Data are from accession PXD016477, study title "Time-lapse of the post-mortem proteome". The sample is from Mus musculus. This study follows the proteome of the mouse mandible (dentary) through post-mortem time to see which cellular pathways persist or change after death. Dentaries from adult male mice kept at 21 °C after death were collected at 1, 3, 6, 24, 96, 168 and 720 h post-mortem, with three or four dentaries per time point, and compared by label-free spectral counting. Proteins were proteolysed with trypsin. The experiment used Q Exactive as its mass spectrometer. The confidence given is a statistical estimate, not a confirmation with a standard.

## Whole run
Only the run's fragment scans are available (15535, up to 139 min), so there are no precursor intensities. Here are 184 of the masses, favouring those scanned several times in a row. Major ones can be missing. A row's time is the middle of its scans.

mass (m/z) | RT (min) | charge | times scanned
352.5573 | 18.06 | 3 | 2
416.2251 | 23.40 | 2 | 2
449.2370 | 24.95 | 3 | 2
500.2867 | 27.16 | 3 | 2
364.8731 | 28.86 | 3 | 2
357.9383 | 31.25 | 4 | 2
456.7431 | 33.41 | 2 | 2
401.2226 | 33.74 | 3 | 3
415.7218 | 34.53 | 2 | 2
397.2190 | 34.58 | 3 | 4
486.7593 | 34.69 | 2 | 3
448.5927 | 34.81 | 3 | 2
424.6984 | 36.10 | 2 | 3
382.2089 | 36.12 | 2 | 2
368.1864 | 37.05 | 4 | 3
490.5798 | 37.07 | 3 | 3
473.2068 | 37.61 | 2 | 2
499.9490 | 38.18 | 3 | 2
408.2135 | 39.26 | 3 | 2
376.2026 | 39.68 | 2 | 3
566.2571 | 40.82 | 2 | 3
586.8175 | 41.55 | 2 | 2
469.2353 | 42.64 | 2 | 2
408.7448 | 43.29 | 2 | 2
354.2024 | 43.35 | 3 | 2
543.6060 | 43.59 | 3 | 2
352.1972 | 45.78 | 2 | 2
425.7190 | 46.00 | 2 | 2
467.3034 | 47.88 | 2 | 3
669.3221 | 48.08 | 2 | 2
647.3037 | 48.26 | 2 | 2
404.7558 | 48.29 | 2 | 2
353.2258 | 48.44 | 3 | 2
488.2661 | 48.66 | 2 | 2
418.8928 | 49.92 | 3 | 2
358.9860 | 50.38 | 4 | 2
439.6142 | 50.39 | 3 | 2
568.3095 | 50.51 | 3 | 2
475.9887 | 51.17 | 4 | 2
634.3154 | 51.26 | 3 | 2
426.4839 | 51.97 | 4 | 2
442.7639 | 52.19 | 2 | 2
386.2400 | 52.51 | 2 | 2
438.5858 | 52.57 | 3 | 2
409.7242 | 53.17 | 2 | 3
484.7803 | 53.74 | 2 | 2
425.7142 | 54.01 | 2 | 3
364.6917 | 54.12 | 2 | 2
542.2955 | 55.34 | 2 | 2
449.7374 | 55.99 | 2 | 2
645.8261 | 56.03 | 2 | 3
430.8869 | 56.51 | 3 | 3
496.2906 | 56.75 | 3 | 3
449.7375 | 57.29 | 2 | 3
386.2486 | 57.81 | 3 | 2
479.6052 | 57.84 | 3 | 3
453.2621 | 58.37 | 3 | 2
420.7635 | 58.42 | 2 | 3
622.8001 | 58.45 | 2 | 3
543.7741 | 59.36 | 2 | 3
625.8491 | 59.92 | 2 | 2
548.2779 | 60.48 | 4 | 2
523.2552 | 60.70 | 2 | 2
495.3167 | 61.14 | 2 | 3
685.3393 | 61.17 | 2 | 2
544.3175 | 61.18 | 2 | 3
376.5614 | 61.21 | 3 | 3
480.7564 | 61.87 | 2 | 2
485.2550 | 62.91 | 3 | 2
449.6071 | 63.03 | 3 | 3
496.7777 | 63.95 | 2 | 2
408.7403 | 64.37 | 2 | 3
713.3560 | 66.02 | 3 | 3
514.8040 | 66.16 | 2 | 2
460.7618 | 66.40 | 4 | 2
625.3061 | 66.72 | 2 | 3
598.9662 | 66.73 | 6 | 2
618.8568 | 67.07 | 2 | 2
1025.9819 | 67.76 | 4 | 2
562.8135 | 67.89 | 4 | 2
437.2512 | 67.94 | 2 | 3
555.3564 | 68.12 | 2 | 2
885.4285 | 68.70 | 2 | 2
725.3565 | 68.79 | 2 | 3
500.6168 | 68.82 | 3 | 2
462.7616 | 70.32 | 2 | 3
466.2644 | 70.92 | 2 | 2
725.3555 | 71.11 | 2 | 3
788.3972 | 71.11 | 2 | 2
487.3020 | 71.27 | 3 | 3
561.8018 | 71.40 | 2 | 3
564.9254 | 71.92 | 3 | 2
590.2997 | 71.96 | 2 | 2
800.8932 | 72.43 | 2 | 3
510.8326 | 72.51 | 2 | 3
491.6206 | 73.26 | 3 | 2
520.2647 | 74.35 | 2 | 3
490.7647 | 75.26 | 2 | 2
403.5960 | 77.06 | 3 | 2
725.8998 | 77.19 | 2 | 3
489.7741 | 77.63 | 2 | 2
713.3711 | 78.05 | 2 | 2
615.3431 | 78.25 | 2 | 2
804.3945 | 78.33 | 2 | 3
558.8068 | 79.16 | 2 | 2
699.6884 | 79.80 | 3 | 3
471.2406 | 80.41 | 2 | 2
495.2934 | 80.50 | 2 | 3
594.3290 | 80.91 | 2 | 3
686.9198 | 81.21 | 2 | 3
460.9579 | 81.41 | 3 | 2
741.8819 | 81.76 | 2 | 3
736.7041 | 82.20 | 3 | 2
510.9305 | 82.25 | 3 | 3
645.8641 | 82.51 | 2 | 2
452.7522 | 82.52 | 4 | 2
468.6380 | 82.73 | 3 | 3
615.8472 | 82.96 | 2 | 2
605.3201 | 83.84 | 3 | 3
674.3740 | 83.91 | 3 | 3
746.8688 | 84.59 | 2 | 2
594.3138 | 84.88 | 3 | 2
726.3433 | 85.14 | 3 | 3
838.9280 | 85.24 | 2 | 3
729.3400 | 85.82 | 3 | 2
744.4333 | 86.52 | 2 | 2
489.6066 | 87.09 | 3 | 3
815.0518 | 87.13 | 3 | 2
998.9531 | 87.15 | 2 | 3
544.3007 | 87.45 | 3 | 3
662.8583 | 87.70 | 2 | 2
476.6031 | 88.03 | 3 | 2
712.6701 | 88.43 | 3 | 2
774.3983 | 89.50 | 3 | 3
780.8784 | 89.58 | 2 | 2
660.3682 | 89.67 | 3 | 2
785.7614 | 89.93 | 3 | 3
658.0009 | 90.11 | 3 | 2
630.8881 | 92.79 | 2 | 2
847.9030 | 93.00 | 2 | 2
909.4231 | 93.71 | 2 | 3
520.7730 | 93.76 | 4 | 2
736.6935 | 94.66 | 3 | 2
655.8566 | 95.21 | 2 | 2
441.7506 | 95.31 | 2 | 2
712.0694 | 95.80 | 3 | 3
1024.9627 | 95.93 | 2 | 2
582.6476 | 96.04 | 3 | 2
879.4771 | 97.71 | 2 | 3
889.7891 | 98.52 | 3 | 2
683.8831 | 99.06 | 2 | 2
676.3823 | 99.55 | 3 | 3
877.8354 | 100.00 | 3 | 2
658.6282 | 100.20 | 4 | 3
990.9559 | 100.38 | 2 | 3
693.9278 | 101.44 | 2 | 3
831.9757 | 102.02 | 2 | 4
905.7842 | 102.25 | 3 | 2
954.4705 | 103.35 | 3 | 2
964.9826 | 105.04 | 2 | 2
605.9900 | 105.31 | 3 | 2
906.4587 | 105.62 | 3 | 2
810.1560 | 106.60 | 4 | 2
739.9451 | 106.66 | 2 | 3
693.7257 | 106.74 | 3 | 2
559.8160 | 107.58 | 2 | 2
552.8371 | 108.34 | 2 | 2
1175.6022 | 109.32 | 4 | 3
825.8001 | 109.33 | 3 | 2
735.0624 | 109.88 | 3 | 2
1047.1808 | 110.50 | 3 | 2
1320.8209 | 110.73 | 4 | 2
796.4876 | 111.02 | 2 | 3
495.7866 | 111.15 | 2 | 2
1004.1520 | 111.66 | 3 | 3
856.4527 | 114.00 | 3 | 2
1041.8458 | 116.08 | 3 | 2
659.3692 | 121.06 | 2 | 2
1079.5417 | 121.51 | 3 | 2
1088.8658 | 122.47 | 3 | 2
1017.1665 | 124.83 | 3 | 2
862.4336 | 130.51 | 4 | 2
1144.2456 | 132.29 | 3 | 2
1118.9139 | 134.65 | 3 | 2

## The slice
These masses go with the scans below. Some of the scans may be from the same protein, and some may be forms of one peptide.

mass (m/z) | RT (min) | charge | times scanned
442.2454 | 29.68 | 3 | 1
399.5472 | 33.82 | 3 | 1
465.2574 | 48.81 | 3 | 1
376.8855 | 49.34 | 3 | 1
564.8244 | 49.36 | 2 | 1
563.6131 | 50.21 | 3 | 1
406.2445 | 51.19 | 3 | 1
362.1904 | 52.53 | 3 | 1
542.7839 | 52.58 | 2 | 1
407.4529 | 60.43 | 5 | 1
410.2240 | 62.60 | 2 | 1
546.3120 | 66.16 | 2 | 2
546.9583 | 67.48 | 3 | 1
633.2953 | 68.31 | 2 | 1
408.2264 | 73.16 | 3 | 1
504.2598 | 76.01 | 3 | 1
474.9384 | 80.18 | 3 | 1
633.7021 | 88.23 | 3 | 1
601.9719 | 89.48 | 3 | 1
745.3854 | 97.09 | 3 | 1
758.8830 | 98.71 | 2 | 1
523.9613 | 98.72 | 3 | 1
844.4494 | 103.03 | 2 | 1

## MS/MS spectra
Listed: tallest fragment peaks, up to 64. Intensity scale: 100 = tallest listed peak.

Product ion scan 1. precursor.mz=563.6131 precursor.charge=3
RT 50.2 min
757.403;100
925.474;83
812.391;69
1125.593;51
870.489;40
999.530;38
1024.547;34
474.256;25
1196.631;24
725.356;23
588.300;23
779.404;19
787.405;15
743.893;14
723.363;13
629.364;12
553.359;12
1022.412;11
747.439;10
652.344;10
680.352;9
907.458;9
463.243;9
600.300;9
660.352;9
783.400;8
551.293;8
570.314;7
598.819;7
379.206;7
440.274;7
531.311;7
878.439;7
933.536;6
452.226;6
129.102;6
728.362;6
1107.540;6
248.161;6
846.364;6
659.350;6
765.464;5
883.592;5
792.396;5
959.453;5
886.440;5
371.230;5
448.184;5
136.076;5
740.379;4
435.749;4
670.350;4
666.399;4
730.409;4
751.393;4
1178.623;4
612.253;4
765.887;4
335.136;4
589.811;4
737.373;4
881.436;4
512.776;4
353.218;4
Annotated peaks: {"248.161": "y2", "474.256": "y4", "588.300": "y5", "725.356": "y6", "812.391": "y7", "925.474": "y8", "463.243": "y8 2+", "1024.547": "y9", "512.776": "y9 2+", "1125.593": "y10", "1196.631": "y11", "598.819": "y11 2+", "680.352": "y12 2+", "737.373": "y13 2+", "765.887": "y14 2+", "129.102": "y1-H2O", "907.458": "y8-H2O", "1178.623": "y11-H2O", "589.811": "y11-H2O 2+", "728.362": "y13-H2O 2+", "335.136": "int(GNY)", "452.226": "int(ISHN)", "136.076": "imm Y"}
Suggested sequence: ASGNYATVISHNPETK
Confidence: 0.99
Also possible: nothing close
Protein: Large ribosomal subunit protein uL2 (Rpl8, P62918)

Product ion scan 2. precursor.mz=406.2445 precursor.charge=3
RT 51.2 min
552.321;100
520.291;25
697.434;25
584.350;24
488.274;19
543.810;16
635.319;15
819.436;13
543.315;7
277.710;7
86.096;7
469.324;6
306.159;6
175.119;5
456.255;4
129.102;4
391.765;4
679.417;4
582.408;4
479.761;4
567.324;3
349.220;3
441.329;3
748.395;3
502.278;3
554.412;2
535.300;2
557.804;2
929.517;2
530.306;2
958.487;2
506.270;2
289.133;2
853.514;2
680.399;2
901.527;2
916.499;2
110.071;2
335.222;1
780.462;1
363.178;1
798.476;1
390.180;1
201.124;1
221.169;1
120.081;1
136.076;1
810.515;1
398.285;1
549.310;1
Annotated peaks: {"175.119": "y1", "306.159": "y2", "520.291": "y4", "635.319": "y5", "748.395": "y6", "819.436": "y7", "488.274": "y8 2+", "552.321": "y9 2+", "398.285": "b3", "469.324": "b4", "582.408": "b5", "697.434": "b6", "349.220": "b6 2+", "810.515": "b7", "289.133": "y2-NH3", "390.180": "y3-NH3", "502.278": "y4-H2O", "479.761": "y8-NH3 2+", "543.315": "y9-H2O 2+", "543.810": "y9-NH3 2+", "441.329": "a4", "554.412": "a5", "456.255": "int(RALD)", "86.096": "imm L/I"}
Suggested sequence: IKRALDLTMR
Confidence: 0.99
Also possible: nothing close
Protein: Cytochrome b-c1 complex subunit 7 (Uqcrb, Q9D855)

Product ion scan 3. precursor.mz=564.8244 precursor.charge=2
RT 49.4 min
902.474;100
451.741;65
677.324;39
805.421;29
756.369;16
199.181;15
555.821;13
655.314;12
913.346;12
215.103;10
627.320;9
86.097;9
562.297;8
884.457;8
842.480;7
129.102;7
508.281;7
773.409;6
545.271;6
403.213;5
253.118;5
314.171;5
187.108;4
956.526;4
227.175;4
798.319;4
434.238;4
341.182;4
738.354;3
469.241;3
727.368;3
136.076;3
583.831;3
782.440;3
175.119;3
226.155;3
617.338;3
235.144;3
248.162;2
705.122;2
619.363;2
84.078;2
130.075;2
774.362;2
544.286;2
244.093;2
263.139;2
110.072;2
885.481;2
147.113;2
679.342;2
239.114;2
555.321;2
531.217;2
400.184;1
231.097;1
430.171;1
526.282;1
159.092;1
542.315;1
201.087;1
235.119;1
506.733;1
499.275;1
Annotated peaks: {"147.113": "y1", "248.162": "y2", "434.238": "y3", "562.297": "y4", "677.324": "y5", "805.421": "y6", "403.213": "y6 2+", "902.474": "y7", "451.741": "y7 2+", "508.281": "y8 2+", "227.175": "b2", "129.102": "y1-H2O", "544.286": "y4-H2O", "545.271": "y4-NH3", "884.457": "y7-H2O", "499.275": "y8-H2O 2+", "199.181": "a2", "555.821": "prec-H2O 2+", "226.155": "int(PK)", "244.093": "int(DQ)", "341.182": "int(PKD)", "430.171": "int(DQW)", "469.241": "int(PKDQ)", "531.217": "int(DQWT)", "756.369": "int(PKDQWT)", "86.097": "imm L/I", "159.092": "imm W"}
Suggested sequence: ILPKDQWTK
Confidence: 0.99
Also possible: nothing close
Protein: Cytochrome b-c1 complex subunit 7 (Uqcrb, Q9D855)

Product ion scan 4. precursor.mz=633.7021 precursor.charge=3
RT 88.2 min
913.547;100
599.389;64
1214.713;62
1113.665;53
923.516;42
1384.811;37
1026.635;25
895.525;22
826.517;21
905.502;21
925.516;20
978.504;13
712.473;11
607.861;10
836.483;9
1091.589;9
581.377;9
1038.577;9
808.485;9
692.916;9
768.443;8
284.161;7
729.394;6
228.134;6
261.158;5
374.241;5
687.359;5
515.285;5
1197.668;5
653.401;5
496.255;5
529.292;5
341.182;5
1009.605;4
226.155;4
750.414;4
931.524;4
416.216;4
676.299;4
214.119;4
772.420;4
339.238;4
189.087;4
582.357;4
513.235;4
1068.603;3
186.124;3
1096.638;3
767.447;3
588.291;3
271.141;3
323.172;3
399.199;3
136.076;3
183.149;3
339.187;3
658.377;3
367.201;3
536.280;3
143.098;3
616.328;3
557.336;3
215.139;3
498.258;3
Annotated peaks: {"261.158": "y2", "374.241": "y3", "599.389": "y5", "712.473": "y6", "826.517": "y7", "913.547": "y8", "1026.635": "y9", "1113.665": "y10", "557.336": "y10 2+", "1214.713": "y11", "607.861": "y11 2+", "1384.811": "y13", "692.916": "y13 2+", "189.087": "b2", "416.216": "b4", "515.285": "b5", "582.357": "y5-NH3", "1009.605": "y9-NH3", "1096.638": "y10-NH3", "284.161": "b3-H2O", "498.258": "b5-NH3", "186.124": "int(NV-CO)", "214.119": "int(NV)", "215.139": "int(TI)", "226.155": "int(PK)", "228.134": "int(IN)", "271.141": "int(NVG)", "339.238": "int(LPK)"}
Suggested sequence: STINVGLTSISNLPKLNK
Confidence: 0.99
Also possible: nothing close
Protein: Acidic leucine-rich nuclear phosphoprotein 32 family member A (Anp32a, O35381)

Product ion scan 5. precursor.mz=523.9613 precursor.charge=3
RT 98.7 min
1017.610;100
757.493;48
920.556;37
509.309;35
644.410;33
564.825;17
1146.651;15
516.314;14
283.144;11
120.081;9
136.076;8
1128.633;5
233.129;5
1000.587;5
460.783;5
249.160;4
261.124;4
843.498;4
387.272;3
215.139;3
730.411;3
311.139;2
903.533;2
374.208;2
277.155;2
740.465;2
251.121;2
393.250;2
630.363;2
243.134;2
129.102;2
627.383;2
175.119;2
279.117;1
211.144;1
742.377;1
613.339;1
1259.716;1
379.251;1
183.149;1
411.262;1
Annotated peaks: {"175.119": "y1", "387.272": "y3", "516.314": "y4", "644.410": "y5", "757.493": "y6", "379.251": "y6 2+", "920.556": "y7", "460.783": "y7 2+", "1017.610": "y8", "509.309": "y8 2+", "1146.651": "y9", "311.139": "b2", "627.383": "y5-NH3", "740.465": "y6-NH3", "903.533": "y7-NH3", "1000.587": "y8-NH3", "1128.633": "y9-H2O", "564.825": "y9-H2O 2+", "283.144": "a2", "215.139": "int(LE-CO)", "233.129": "int(PY-CO)", "243.134": "int(LE)", "249.160": "int(YL-CO)", "261.124": "int(PY)", "277.155": "int(YL)", "374.208": "int(PYL)", "730.411": "int(PYLKEV)", "120.081": "imm F", "136.076": "imm Y"}
Suggested sequence: FYLEPYLKEVIR
Confidence: 0.99
Also possible: nothing close
Protein: Cytochrome b-c1 complex subunit 7 (Uqcrb, Q9D855)

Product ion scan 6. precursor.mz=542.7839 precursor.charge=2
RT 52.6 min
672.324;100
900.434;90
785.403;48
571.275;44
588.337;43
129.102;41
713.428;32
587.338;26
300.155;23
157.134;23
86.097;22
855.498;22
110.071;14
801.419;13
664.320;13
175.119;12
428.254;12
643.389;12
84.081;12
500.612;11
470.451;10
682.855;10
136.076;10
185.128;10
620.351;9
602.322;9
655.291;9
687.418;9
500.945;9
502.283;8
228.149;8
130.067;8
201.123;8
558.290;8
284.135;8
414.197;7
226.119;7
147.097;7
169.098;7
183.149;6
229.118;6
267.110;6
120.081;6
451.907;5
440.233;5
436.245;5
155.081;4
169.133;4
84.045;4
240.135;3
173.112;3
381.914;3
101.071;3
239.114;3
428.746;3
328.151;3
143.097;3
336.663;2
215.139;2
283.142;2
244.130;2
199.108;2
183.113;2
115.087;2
Annotated peaks: {"284.135": "y2", "440.233": "y3", "571.275": "y4", "672.324": "y5", "336.663": "y5 2+", "785.403": "y6", "900.434": "y7", "185.128": "b2", "300.155": "b3", "801.419": "b7", "267.110": "y2-NH3", "655.291": "y5-NH3", "328.151": "y5-NH3 2+", "157.134": "a2", "201.123": "int(LD-CO)", "215.139": "int(LT)", "229.118": "int(LD)", "502.283": "int(LTMR)", "84.045": "imm Q-NH3", "86.097": "imm L/I", "101.071": "imm Q", "110.071": "imm H"}
Suggested sequence: ALDLTMRHQ
Confidence: 0.99
Also possible: nothing close
Protein: Cytochrome b-c1 complex subunit 7 (Uqcrb, Q9D855)

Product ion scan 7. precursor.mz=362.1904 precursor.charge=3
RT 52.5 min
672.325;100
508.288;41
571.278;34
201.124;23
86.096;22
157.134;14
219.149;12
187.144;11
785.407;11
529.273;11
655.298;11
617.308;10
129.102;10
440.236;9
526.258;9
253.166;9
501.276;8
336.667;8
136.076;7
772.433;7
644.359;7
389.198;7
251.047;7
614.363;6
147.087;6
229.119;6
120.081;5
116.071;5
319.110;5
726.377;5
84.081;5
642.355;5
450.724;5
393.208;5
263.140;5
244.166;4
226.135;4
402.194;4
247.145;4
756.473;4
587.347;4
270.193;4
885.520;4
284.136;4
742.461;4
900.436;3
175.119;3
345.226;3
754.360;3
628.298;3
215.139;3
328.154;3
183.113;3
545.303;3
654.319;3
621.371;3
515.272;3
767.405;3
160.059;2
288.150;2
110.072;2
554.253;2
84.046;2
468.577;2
Same neutral mass as scan 6, at another charge and at about the same time. Shared peaks include that scan's y2, y3, y4, y5, y5 2+, y6 and y7.
Annotated peaks: {"284.136": "y2", "440.236": "y3", "571.278": "y4", "672.325": "y5", "336.667": "y5 2+", "785.407": "y6", "393.208": "y6 2+", "900.436": "y7", "450.724": "y7 2+", "554.253": "y4-NH3", "654.319": "y5-H2O", "655.298": "y5-NH3", "328.154": "y5-NH3 2+", "767.405": "y6-H2O", "157.134": "a2", "187.144": "int(LT-CO)", "201.124": "int(LD-CO)", "215.139": "int(LT)", "229.119": "int(LD)", "288.150": "int(MR)", "389.198": "int(TMR)", "526.258": "int(TMRH)", "86.096": "imm L/I", "110.072": "imm H"}
Suggested sequence: ALDLTMRHQ
Confidence: 0.99
Also possible: nothing close
Protein: Cytochrome b-c1 complex subunit 7 (Uqcrb, Q9D855)

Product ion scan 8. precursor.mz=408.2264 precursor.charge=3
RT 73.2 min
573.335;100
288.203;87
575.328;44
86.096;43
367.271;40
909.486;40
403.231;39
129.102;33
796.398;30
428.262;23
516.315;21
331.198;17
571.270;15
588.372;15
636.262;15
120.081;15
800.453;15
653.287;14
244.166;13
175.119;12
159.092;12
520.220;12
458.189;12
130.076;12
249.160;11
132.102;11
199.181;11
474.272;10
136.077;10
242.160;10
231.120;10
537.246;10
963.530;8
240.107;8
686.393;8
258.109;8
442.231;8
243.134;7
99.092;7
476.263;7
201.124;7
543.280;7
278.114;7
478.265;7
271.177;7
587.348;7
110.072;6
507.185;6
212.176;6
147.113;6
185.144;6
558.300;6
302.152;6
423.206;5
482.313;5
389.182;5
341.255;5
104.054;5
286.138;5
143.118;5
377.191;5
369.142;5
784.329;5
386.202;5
Annotated peaks: {"175.119": "y1", "288.203": "y2", "403.231": "y3", "516.315": "y4", "573.335": "y5", "963.530": "y8", "423.206": "b3", "537.246": "b4", "271.177": "y2-NH3", "386.202": "y3-NH3", "520.220": "b4-NH3", "286.138": "int(GLD)", "86.096": "imm L/I", "104.054": "imm M", "136.077": "imm Y"}
Suggested sequence: MKYNLGLDLR
Confidence: 0.99
Also possible: nothing close
Protein: Glutamate dehydrogenase 1, mitochondrial (Glud1, P26443)

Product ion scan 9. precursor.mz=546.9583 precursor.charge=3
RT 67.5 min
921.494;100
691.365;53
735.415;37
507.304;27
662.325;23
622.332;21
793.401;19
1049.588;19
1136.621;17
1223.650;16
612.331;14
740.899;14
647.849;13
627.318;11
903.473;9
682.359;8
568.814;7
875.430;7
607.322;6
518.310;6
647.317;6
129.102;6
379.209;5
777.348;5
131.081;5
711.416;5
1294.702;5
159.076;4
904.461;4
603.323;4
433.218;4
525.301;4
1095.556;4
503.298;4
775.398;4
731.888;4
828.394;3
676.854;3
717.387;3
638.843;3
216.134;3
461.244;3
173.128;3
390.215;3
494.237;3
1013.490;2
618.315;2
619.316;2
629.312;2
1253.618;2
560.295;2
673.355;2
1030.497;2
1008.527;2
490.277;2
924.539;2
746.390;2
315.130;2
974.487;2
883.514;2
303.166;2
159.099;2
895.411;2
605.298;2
Annotated peaks: {"507.304": "y4", "622.332": "y5", "735.415": "y6", "921.494": "y7", "1049.588": "y8", "525.301": "y8 2+", "1136.621": "y9", "568.814": "y9 2+", "1223.650": "y10", "612.331": "y10 2+", "1294.702": "y11", "647.849": "y11 2+", "691.365": "y12 2+", "461.244": "y12 3+", "740.899": "y13 2+", "159.076": "b2", "904.461": "b9", "129.102": "y1-H2O", "490.277": "y4-NH3", "603.323": "y10-H2O 2+", "638.843": "y11-H2O 2+", "682.359": "y12-H2O 2+", "731.888": "y13-H2O 2+", "131.081": "a2", "216.134": "int(SK)", "303.166": "int(SSK)"}
Suggested sequence: SAVSASSKWLDGFRK
Confidence: 0.99
Also possible: nothing close
Protein: Cytochrome b-c1 complex subunit 7 (Uqcrb, Q9D855)

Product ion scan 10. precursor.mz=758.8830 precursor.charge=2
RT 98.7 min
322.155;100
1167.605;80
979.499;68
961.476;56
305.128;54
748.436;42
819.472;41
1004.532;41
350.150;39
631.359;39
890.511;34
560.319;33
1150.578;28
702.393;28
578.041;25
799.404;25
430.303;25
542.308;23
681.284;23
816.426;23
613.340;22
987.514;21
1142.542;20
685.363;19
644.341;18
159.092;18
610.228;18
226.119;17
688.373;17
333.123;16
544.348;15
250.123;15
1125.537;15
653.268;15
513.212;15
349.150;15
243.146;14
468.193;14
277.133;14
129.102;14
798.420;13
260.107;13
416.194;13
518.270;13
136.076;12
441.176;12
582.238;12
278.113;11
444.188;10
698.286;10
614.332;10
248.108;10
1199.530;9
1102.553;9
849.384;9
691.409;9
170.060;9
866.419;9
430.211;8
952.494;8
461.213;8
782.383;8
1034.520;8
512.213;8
Annotated peaks: {"430.303": "y4", "544.348": "y5", "691.409": "y6", "748.436": "y7", "819.472": "y8", "890.511": "y9", "1167.605": "y11", "350.150": "b2", "513.212": "b3", "698.286": "b5", "987.514": "y10-NH3", "1150.578": "y11-NH3", "610.228": "b4-NH3", "322.155": "a2", "349.150": "int(YNA)", "441.176": "int(YYN)", "512.213": "int(YYNA)", "136.076": "imm Y", "159.092": "imm W"}
Suggested sequence: WYYNAAGFNKLGL
Confidence: 0.99
Also possible: nothing close
Protein: Cytochrome b-c1 complex subunit 7 (Uqcrb, Q9D855)

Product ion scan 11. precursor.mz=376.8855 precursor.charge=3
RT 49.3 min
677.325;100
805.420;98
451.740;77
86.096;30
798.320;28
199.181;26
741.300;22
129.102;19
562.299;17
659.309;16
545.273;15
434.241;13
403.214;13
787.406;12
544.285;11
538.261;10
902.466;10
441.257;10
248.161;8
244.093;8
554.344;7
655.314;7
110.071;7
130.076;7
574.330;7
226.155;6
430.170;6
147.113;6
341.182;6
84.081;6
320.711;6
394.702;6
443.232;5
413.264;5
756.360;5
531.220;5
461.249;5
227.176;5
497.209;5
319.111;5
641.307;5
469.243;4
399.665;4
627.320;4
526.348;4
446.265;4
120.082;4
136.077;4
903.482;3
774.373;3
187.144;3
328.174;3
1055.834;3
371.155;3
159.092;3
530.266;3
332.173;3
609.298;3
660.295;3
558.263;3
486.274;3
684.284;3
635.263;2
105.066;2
Same neutral mass as scan 3, at another charge and at about the same time. Shared peaks include scan 3's y2, y3, y4, y5, y6, y6 2+, y7 and y7 2+.
Annotated peaks: {"147.113": "y1", "248.161": "y2", "434.241": "y3", "562.299": "y4", "677.325": "y5", "805.420": "y6", "403.214": "y6 2+", "902.466": "y7", "451.740": "y7 2+", "227.176": "b2", "129.102": "y1-H2O", "544.285": "y4-H2O", "545.273": "y4-NH3", "659.309": "y5-H2O", "660.295": "y5-NH3", "787.406": "y6-H2O", "394.702": "y6-NH3 2+", "443.232": "y7-NH3 2+", "199.181": "a2", "226.155": "int(PK)", "244.093": "int(DQ)", "341.182": "int(PKD)", "430.170": "int(DQW)", "469.243": "int(PKDQ)", "531.220": "int(DQWT)", "558.263": "int(KDQW)", "84.081": "imm K-NH3", "86.096": "imm L/I", "159.092": "imm W"}
Suggested sequence: ILPKDQWTK
Confidence: 0.99
Also possible: nothing close
Protein: Cytochrome b-c1 complex subunit 7 (Uqcrb, Q9D855)

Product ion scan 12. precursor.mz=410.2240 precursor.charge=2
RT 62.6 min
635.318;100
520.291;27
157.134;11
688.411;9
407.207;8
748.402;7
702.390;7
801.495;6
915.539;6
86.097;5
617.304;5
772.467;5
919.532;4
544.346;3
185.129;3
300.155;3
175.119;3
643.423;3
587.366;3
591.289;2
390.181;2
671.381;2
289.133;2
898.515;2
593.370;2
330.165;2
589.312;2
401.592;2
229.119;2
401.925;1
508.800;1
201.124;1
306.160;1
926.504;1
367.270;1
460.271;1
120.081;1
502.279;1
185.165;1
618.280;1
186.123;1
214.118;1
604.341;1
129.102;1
Against scan 7, this peptide measures about 265.12 Da lighter. Moved by the same mass: that scan's y3 to 175.119 (y1 here), y4 to 306.160 (y2 here), y5 to 407.207 (y3 here), y6 to 520.291 (y4 here), y7 to 635.318 (y5 here).
Annotated peaks: {"175.119": "y1", "306.160": "y2", "407.207": "y3", "520.291": "y4", "635.318": "y5", "748.402": "y6", "185.129": "b2", "300.155": "b3", "289.133": "y2-NH3", "390.181": "y3-NH3", "502.279": "y4-H2O", "617.304": "y5-H2O", "157.134": "a2", "201.124": "int(LD-CO)", "229.119": "int(LD)", "330.165": "int(DLT)", "86.097": "imm L/I"}
Suggested sequence: ALDLTMR
Confidence: 0.99
Also possible: nothing close
Protein: Cytochrome b-c1 complex subunit 7 (Uqcrb, Q9D855)

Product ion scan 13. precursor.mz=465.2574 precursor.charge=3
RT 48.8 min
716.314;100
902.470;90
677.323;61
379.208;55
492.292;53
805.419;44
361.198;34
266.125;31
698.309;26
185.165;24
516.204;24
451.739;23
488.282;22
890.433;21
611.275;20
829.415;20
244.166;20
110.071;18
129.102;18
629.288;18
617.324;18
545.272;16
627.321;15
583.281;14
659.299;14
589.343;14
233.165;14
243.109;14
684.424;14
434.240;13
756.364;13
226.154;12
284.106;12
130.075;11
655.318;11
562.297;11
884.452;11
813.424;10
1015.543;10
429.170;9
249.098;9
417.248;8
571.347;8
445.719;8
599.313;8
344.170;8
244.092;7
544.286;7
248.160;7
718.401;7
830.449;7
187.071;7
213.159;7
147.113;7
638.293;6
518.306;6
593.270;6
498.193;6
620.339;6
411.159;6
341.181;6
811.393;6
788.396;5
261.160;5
Compared with scan 11, the neutral mass is about 265.12 Da heavier. The peaks in common include that scan's y1, y2, y3, y4, y5, y6, y7 and y7 2+. Shifted by that mass: scan 11's b2 to 492.292 (b4 here).
Annotated peaks: {"147.113": "y1", "248.160": "y2", "434.240": "y3", "562.297": "y4", "677.323": "y5", "805.419": "y6", "902.470": "y7", "451.739": "y7 2+", "266.125": "b2", "379.208": "b3", "492.292": "b4", "589.343": "b5", "129.102": "y1-H2O", "544.286": "y4-H2O", "545.272": "y4-NH3", "788.396": "y6-NH3", "620.339": "y10-NH3 2+", "249.098": "b2-NH3", "361.198": "b3-H2O", "226.154": "int(PK)", "244.092": "int(DQ)", "341.181": "int(PKD)", "655.318": "int(PKDQW)", "756.364": "int(PKDQWT)", "110.071": "imm H"}
Suggested sequence: HQILPKDQWTK
Confidence: 0.99
Also possible: nothing close
Protein: Cytochrome b-c1 complex subunit 7 (Uqcrb, Q9D855)

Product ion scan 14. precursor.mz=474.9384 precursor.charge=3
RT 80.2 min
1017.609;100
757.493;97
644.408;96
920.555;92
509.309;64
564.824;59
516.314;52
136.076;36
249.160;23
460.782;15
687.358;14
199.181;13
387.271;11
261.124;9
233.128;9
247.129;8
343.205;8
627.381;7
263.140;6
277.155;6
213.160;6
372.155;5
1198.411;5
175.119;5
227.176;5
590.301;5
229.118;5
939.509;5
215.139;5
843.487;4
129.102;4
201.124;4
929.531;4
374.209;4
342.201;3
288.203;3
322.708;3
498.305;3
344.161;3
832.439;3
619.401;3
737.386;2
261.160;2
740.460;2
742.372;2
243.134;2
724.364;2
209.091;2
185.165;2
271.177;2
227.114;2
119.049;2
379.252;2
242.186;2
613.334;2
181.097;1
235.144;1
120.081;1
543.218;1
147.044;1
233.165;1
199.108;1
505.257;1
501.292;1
Relative to scan 5, this peptide measures about 147.07 Da lighter. Shared peaks include scan 5's y4, y5, y6, y6 2+, y7, y7 2+, y8 and y8 2+.
Annotated peaks: {"175.119": "y1", "288.203": "y2", "387.271": "y3", "516.314": "y4", "644.408": "y5", "322.708": "y5 2+", "757.493": "y6", "379.252": "y6 2+", "920.555": "y7", "460.782": "y7 2+", "1017.609": "y8", "509.309": "y8 2+", "277.155": "b2", "271.177": "y2-NH3", "498.305": "y4-H2O", "627.381": "y5-NH3", "740.460": "y6-NH3", "564.824": "y9-H2O 2+", "249.160": "a2", "185.165": "int(VI-CO)", "201.124": "int(EV-CO)", "213.160": "int(VI)", "215.139": "int(LE-CO)", "229.118": "int(EV)", "233.128": "int(PY-CO)", "242.186": "int(LK)", "243.134": "int(LE)", "261.124": "int(PY)", "342.201": "int(EVI)", "374.209": "int(PYL)", "136.076": "imm Y"}
Suggested sequence: YLEPYLKEVIR
Confidence: 0.99
Also possible: nothing close
Protein: Cytochrome b-c1 complex subunit 7 (Uqcrb, Q9D855)

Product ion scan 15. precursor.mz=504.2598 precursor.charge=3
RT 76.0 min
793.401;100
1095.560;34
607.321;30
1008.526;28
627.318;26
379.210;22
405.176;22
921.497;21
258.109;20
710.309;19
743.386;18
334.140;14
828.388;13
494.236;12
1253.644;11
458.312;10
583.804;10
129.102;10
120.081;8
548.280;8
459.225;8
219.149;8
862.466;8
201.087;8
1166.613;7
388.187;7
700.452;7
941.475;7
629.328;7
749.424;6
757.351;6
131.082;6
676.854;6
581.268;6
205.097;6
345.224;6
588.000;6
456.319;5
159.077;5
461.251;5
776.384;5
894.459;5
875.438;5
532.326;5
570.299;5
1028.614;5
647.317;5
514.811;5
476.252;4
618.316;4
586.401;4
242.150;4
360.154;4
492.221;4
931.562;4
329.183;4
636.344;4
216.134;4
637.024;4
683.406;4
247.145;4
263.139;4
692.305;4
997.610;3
Against scan 9, this peptide measures about 128.10 Da lighter. The peaks in common include scan 9's b2. Shifted by that mass: that scan's y4 to 379.210 (y3 here), y5 to 494.236 (y4 here), y6 to 607.321 (y5 here), y7 to 793.401 (y6 here), y8 to 921.497 (y7 here).
Annotated peaks: {"379.210": "y3", "494.236": "y4", "607.321": "y5", "793.401": "y6", "921.497": "y7", "461.251": "y7 2+", "1008.526": "y8", "1095.560": "y9", "548.280": "y9 2+", "583.804": "y10 2+", "627.318": "y11 2+", "676.854": "y12 2+", "159.077": "b2", "618.316": "y11-H2O 2+", "131.082": "a2", "205.097": "int(GF)", "216.134": "int(SK)", "329.183": "int(AVSA)", "120.081": "imm F"}
Suggested sequence: SAVSASSKWLDGFR
Confidence: 0.99
Also possible: nothing close
Protein: Cytochrome b-c1 complex subunit 7 (Uqcrb, Q9D855)

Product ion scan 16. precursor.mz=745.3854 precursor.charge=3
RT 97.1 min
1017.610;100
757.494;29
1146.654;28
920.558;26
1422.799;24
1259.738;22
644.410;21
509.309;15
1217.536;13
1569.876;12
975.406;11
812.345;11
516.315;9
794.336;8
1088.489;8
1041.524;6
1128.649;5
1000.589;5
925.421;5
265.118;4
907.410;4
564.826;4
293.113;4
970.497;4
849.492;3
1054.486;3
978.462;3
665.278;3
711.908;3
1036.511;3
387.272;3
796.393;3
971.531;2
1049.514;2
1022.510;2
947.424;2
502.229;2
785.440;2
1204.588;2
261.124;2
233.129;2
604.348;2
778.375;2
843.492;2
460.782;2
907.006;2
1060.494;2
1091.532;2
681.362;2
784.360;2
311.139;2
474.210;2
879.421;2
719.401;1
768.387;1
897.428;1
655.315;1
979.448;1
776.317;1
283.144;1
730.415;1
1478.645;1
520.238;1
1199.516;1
Relative to scan 5, this peptide measures about 664.27 Da heavier. The peaks in common include that scan's y4, y5, y6, y7, y7 2+, y8, y8 2+ and y9. Shifted by that mass: that scan's b2 to 975.406 (b7 here).
Annotated peaks: {"387.272": "y3", "516.315": "y4", "644.410": "y5", "757.494": "y6", "920.558": "y7", "460.782": "y7 2+", "1017.610": "y8", "509.309": "y8 2+", "1146.654": "y9", "1259.738": "y10", "1422.799": "y11", "711.908": "y11 2+", "1569.876": "y12", "785.440": "y12 2+", "849.492": "y13 2+", "907.006": "y14 2+", "293.113": "b2", "665.278": "b5", "812.345": "b6", "975.406": "b7", "1088.489": "b8", "1217.536": "b9", "1000.589": "y8-NH3", "1128.649": "y9-H2O", "564.826": "y9-H2O 2+", "794.336": "b6-H2O", "1199.516": "b9-H2O", "265.118": "a2", "1060.494": "a8", "233.129": "int(PY-CO)", "261.124": "int(PY)", "283.144": "int(FY-CO)", "311.139": "int(FY)", "520.238": "int(EDKF)", "730.415": "int(PYLKEV)"}
Suggested sequence: YEEDKFYLEPYLKEVIR
Confidence: 0.99
Also possible: nothing close
Protein: Cytochrome b-c1 complex subunit 7 (Uqcrb, Q9D855)

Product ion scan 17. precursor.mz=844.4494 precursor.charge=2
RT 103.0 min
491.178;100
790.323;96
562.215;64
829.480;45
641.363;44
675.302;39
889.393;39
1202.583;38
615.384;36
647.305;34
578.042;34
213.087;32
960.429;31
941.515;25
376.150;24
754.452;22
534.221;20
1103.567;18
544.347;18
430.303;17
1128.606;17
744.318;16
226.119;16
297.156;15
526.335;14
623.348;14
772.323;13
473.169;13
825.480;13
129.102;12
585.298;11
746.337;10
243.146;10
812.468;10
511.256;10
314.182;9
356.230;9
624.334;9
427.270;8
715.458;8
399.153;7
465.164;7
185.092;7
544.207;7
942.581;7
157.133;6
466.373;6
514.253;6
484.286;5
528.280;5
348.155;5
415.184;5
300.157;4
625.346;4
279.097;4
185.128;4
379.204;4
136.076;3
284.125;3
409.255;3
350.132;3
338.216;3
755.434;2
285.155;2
Annotated peaks: {"430.303": "y4", "544.347": "y5", "615.384": "y6", "829.480": "y8", "185.128": "b2", "675.302": "b6", "746.337": "b7", "157.133": "a2", "647.305": "a6", "136.076": "imm Y"}
Suggested sequence: LAPDYDALDVANKIGI
Confidence: 0.99
Also possible: nothing close
Protein: Large ribosomal subunit protein uL23 (Rpl23a, P62751)

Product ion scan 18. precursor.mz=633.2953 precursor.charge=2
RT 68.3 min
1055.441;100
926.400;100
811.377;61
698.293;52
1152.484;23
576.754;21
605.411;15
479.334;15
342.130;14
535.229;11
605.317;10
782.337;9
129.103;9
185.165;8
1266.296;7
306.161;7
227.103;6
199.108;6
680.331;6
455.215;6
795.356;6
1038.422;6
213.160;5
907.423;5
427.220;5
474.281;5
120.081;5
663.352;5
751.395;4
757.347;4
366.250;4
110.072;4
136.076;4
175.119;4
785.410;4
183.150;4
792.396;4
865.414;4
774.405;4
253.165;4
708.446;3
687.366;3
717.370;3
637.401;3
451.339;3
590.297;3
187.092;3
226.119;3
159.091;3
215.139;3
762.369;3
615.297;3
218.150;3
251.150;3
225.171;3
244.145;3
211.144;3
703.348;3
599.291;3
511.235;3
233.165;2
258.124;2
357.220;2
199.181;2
Annotated peaks: {"306.161": "y2", "535.229": "y4", "698.293": "y5", "811.377": "y6", "926.400": "y7", "1055.441": "y8", "1152.484": "y9", "576.754": "y9 2+", "211.144": "b2", "455.215": "b4", "1038.422": "y8-NH3", "183.150": "a2", "427.220": "a4", "199.108": "int(PE-CO)", "227.103": "int(PE)", "342.130": "int(PED)", "136.076": "imm Y"}
Suggested sequence: LPEDLYNDRM
Confidence: 0.99
Also possible: nothing close
Protein: Cytochrome b-c1 complex subunit 7 (Uqcrb, Q9D855)

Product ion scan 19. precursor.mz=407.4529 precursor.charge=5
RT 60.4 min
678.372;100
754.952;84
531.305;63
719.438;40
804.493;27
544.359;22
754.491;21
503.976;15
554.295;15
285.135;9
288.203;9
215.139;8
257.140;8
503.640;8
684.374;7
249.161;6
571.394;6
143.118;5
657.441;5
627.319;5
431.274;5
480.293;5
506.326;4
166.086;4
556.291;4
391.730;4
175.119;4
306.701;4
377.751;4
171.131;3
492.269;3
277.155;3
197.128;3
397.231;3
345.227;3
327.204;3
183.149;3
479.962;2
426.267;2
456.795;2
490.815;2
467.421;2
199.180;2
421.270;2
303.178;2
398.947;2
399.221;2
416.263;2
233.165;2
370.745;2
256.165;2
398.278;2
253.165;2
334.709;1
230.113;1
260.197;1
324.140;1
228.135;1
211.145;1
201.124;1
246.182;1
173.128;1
Annotated peaks: {"175.119": "y1", "303.178": "y3", "431.274": "y4", "544.359": "y5", "657.441": "y6", "754.491": "y7", "377.751": "y7 2+", "719.438": "y14 2+", "479.962": "y14 3+", "754.952": "y15 2+", "503.640": "y15 3+", "804.493": "y16 2+", "327.204": "b4", "143.118": "a2", "183.149": "int(PI-CO)", "211.145": "int(PI)", "228.135": "int(VAG)", "256.165": "int(VVG)"}
Suggested sequence: AVVGVVAGGGRIDKPILKAGR
Confidence: 0.99
Also possible: nothing close
Protein: Large ribosomal subunit protein uL2 (Rpl8, P62918)

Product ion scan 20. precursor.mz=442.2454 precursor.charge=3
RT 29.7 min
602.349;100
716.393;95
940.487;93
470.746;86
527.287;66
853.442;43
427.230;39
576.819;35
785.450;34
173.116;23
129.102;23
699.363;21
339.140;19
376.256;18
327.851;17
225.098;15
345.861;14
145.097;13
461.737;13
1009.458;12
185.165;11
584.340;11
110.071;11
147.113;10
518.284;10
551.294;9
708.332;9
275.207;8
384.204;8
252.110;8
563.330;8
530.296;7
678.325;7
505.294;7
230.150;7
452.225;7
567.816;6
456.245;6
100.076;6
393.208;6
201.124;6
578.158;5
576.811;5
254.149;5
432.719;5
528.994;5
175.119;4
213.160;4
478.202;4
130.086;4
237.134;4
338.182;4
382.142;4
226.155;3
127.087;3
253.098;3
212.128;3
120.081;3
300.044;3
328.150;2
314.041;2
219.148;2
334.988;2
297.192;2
Annotated peaks: {"147.113": "y1", "275.207": "y2", "376.256": "y3", "505.294": "y4", "602.349": "y5", "716.393": "y6", "427.230": "y7 2+", "940.487": "y8", "470.746": "y8 2+", "527.287": "y9 2+", "576.819": "y10 2+", "129.102": "y1-H2O", "130.086": "y1-NH3", "584.340": "y5-H2O", "699.363": "y6-NH3", "461.737": "y8-H2O 2+", "518.284": "y9-H2O 2+", "567.816": "y10-H2O 2+", "254.149": "b3-H2O", "145.097": "a2", "185.165": "int(VI-CO)", "201.124": "int(TV)", "213.160": "int(VI)", "225.098": "int(SH)", "230.150": "int(TK)", "252.110": "int(HN)", "328.150": "int(PET)", "338.182": "int(ISH)", "339.140": "int(SHN)", "452.225": "int(ISHN)", "456.245": "int(PETK)", "478.202": "int(HNPE)", "110.071": "imm H"}
Suggested sequence: ATVISHNPETKK
Confidence: 0.99
Also possible: nothing close
Protein: Large ribosomal subunit protein uL2 (Rpl8, P62918)

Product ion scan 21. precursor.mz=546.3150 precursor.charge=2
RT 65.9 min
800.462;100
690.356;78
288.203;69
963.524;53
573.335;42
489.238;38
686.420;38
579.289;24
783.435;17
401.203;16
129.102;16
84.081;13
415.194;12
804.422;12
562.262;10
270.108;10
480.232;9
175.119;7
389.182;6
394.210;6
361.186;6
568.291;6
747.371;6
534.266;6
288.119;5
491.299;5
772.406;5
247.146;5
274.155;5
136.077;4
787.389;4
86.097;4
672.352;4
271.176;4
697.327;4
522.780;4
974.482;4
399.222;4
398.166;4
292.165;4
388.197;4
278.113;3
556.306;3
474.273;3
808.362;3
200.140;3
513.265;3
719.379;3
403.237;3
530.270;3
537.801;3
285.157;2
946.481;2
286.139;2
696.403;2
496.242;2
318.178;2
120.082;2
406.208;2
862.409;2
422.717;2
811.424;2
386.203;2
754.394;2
Relative to scan 8, this peptide measures about 131.04 Da lighter. Recurring here: that scan's y1, y2, y5 and y8. Shifted by that mass: that scan's b3 to 292.165 (b2 here), b4 to 406.208 (b3 here).
Annotated peaks: {"175.119": "y1", "288.203": "y2", "573.335": "y5", "686.420": "y6", "800.462": "y7", "963.524": "y8", "292.165": "b2", "406.208": "b3", "804.422": "b7", "271.176": "y2-NH3", "386.203": "y3-NH3", "556.306": "y5-NH3", "783.435": "y7-NH3", "274.155": "b2-H2O", "388.197": "b3-H2O", "389.182": "b3-NH3", "537.801": "prec-NH3 2+", "278.113": "int(YN)", "285.157": "int(NLG)", "286.139": "int(GLD)", "399.222": "int(LGLD)", "84.081": "imm K-NH3", "86.097": "imm L/I", "136.077": "imm Y"}
Suggested sequence: KYNLGLDLR
Confidence: 0.99
Also possible: nothing close
Protein: Glutamate dehydrogenase 1, mitochondrial (Glud1, P26443)

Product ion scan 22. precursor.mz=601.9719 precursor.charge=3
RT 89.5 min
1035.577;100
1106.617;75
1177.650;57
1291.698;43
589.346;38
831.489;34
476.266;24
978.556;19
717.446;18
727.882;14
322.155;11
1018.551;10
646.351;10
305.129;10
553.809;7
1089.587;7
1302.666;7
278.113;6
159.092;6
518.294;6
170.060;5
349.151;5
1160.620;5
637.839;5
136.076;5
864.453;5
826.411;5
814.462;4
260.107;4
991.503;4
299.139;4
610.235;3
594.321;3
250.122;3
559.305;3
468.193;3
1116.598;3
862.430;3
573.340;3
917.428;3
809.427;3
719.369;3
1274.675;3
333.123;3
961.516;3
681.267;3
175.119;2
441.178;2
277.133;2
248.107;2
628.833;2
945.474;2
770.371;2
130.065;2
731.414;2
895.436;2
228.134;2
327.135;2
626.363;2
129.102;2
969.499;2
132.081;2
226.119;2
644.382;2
Compared with scan 10, this peptide measures about 287.14 Da heavier. Shifted by that mass: scan 10's y4 to 717.446 (y6 here), y5 to 831.489 (y7 here), y6 to 978.556 (y8 here), y7 to 1035.577 (y9 here), y8 to 1106.617 (y10 here).
Annotated peaks: {"175.119": "y1", "476.266": "y4", "589.346": "y5", "717.446": "y6", "831.489": "y7", "978.556": "y8", "1035.577": "y9", "518.294": "y9 2+", "1106.617": "y10", "553.809": "y10 2+", "1177.650": "y11", "1291.698": "y12", "646.351": "y12 2+", "727.882": "y13 2+", "814.462": "y7-NH3", "1018.551": "y9-NH3", "1089.587": "y10-NH3", "1160.620": "y11-NH3", "1274.675": "y12-NH3", "637.839": "y12-NH3 2+", "719.369": "y13-NH3 2+", "610.235": "b4-NH3", "681.267": "b5-NH3", "322.155": "a2", "278.113": "int(YN)", "299.139": "int(YY-CO)", "327.135": "int(YY)", "349.151": "int(YNA)", "441.178": "int(YYN)", "136.076": "imm Y", "159.092": "imm W"}
Suggested sequence: WYYNAAGFNKLGLMR
Confidence: 0.99
Also possible: nothing close
Protein: Cytochrome b-c1 complex subunit 7 (Uqcrb, Q9D855)

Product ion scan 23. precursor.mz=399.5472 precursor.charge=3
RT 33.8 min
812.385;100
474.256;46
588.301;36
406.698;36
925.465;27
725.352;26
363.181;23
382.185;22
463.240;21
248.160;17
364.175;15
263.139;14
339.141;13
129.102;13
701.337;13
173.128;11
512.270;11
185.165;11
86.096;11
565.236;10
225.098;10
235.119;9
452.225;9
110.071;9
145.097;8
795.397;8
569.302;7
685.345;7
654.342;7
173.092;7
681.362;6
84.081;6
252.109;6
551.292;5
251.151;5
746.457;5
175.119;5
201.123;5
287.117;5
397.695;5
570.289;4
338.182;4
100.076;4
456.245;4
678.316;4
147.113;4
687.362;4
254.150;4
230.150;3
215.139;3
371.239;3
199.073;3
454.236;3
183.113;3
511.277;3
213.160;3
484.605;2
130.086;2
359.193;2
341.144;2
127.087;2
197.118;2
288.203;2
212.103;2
Compared with scan 20, this peptide measures about 128.09 Da lighter. Recurring here: scan 20's y1. Moved by the same mass, divided by the ion's charge: scan 20's y3 to 248.160 (y2 here), y5 to 474.256 (y4 here), y6 to 588.301 (y5 here), y7 2+ to 363.181 (y6 2+ here), y8 to 812.385 (y7 here).
Annotated peaks: {"147.113": "y1", "248.160": "y2", "474.256": "y4", "588.301": "y5", "725.352": "y6", "363.181": "y6 2+", "812.385": "y7", "406.698": "y7 2+", "925.465": "y8", "463.240": "y8 2+", "173.092": "b2", "129.102": "y1-H2O", "130.086": "y1-NH3", "230.150": "y2-H2O", "359.193": "y3-H2O", "456.245": "y4-H2O", "570.289": "y5-H2O", "397.695": "y7-H2O 2+", "454.236": "y8-H2O 2+", "254.150": "b3-H2O", "145.097": "a2", "173.128": "int(TV-CO)", "183.113": "int(TV-H2O)", "185.165": "int(VI-CO)", "201.123": "int(TV)", "212.103": "int(NP)", "213.160": "int(VI)", "225.098": "int(SH)", "252.109": "int(HN)", "338.182": "int(ISH)", "339.141": "int(SHN)", "341.144": "int(NPE)", "452.225": "int(ISHN)", "84.081": "imm K-NH3", "86.096": "imm L/I", "110.071": "imm H"}
Suggested sequence: ATVISHNPETK
Confidence: 0.99
Also possible: nothing close
Protein: Large ribosomal subunit protein uL2 (Rpl8, P62918)

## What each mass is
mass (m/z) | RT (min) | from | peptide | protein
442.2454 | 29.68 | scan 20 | ATVISHNPETKK | Rpl8
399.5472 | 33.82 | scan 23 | ATVISHNPETK | Rpl8
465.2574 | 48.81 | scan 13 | HQILPKDQWTK | Uqcrb
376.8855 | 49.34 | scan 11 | ILPKDQWTK | Uqcrb
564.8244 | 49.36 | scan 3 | ILPKDQWTK | Uqcrb
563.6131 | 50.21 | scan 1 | ASGNYATVISHNPETK | Rpl8
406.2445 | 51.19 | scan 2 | IKRALDLTMR | Uqcrb
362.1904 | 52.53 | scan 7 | ALDLTMRHQ | Uqcrb
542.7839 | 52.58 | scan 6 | ALDLTMRHQ | Uqcrb
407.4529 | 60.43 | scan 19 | AVVGVVAGGGRIDKPILKAGR | Rpl8
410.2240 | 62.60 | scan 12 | ALDLTMR | Uqcrb
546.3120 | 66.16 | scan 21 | KYNLGLDLR | Glud1
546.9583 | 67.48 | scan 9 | SAVSASSKWLDGFRK | Uqcrb
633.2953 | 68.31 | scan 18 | LPEDLYNDRM | Uqcrb
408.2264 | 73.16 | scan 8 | MKYNLGLDLR | Glud1
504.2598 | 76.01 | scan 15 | SAVSASSKWLDGFR | Uqcrb
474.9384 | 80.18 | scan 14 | YLEPYLKEVIR | Uqcrb
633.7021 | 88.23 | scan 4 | STINVGLTSISNLPKLNK | Anp32a
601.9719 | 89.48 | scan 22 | WYYNAAGFNKLGLMR | Uqcrb
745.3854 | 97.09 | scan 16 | YEEDKFYLEPYLKEVIR | Uqcrb
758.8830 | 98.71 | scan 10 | WYYNAAGFNKLGL | Uqcrb
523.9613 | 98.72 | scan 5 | FYLEPYLKEVIR | Uqcrb
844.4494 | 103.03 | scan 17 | LAPDYDALDVANKIGI | Rpl23a

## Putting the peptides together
- Scans 1, 19, 20 and 23: 4 peptides of Large ribosomal subunit protein uL2 (Rpl8, P62918). These scans cover residues 129-145 and 164-184 of its 257 residues.
- Scans 2, 3, 5, 6, 7, 9, 10, 11, 12, 13, 14, 15, 16, 18 and 22: 13 peptides of Cytochrome b-c1 complex subunit 7 (Uqcrb, Q9D855). These scans cover residues 5-34, 51-60 and 63-100 of its 111 residues.
- Scans 8 and 21: 2 peptides of Glutamate dehydrogenase 1, mitochondrial (Glud1, P26443). These scans cover residues 526-535 of its 558 residues.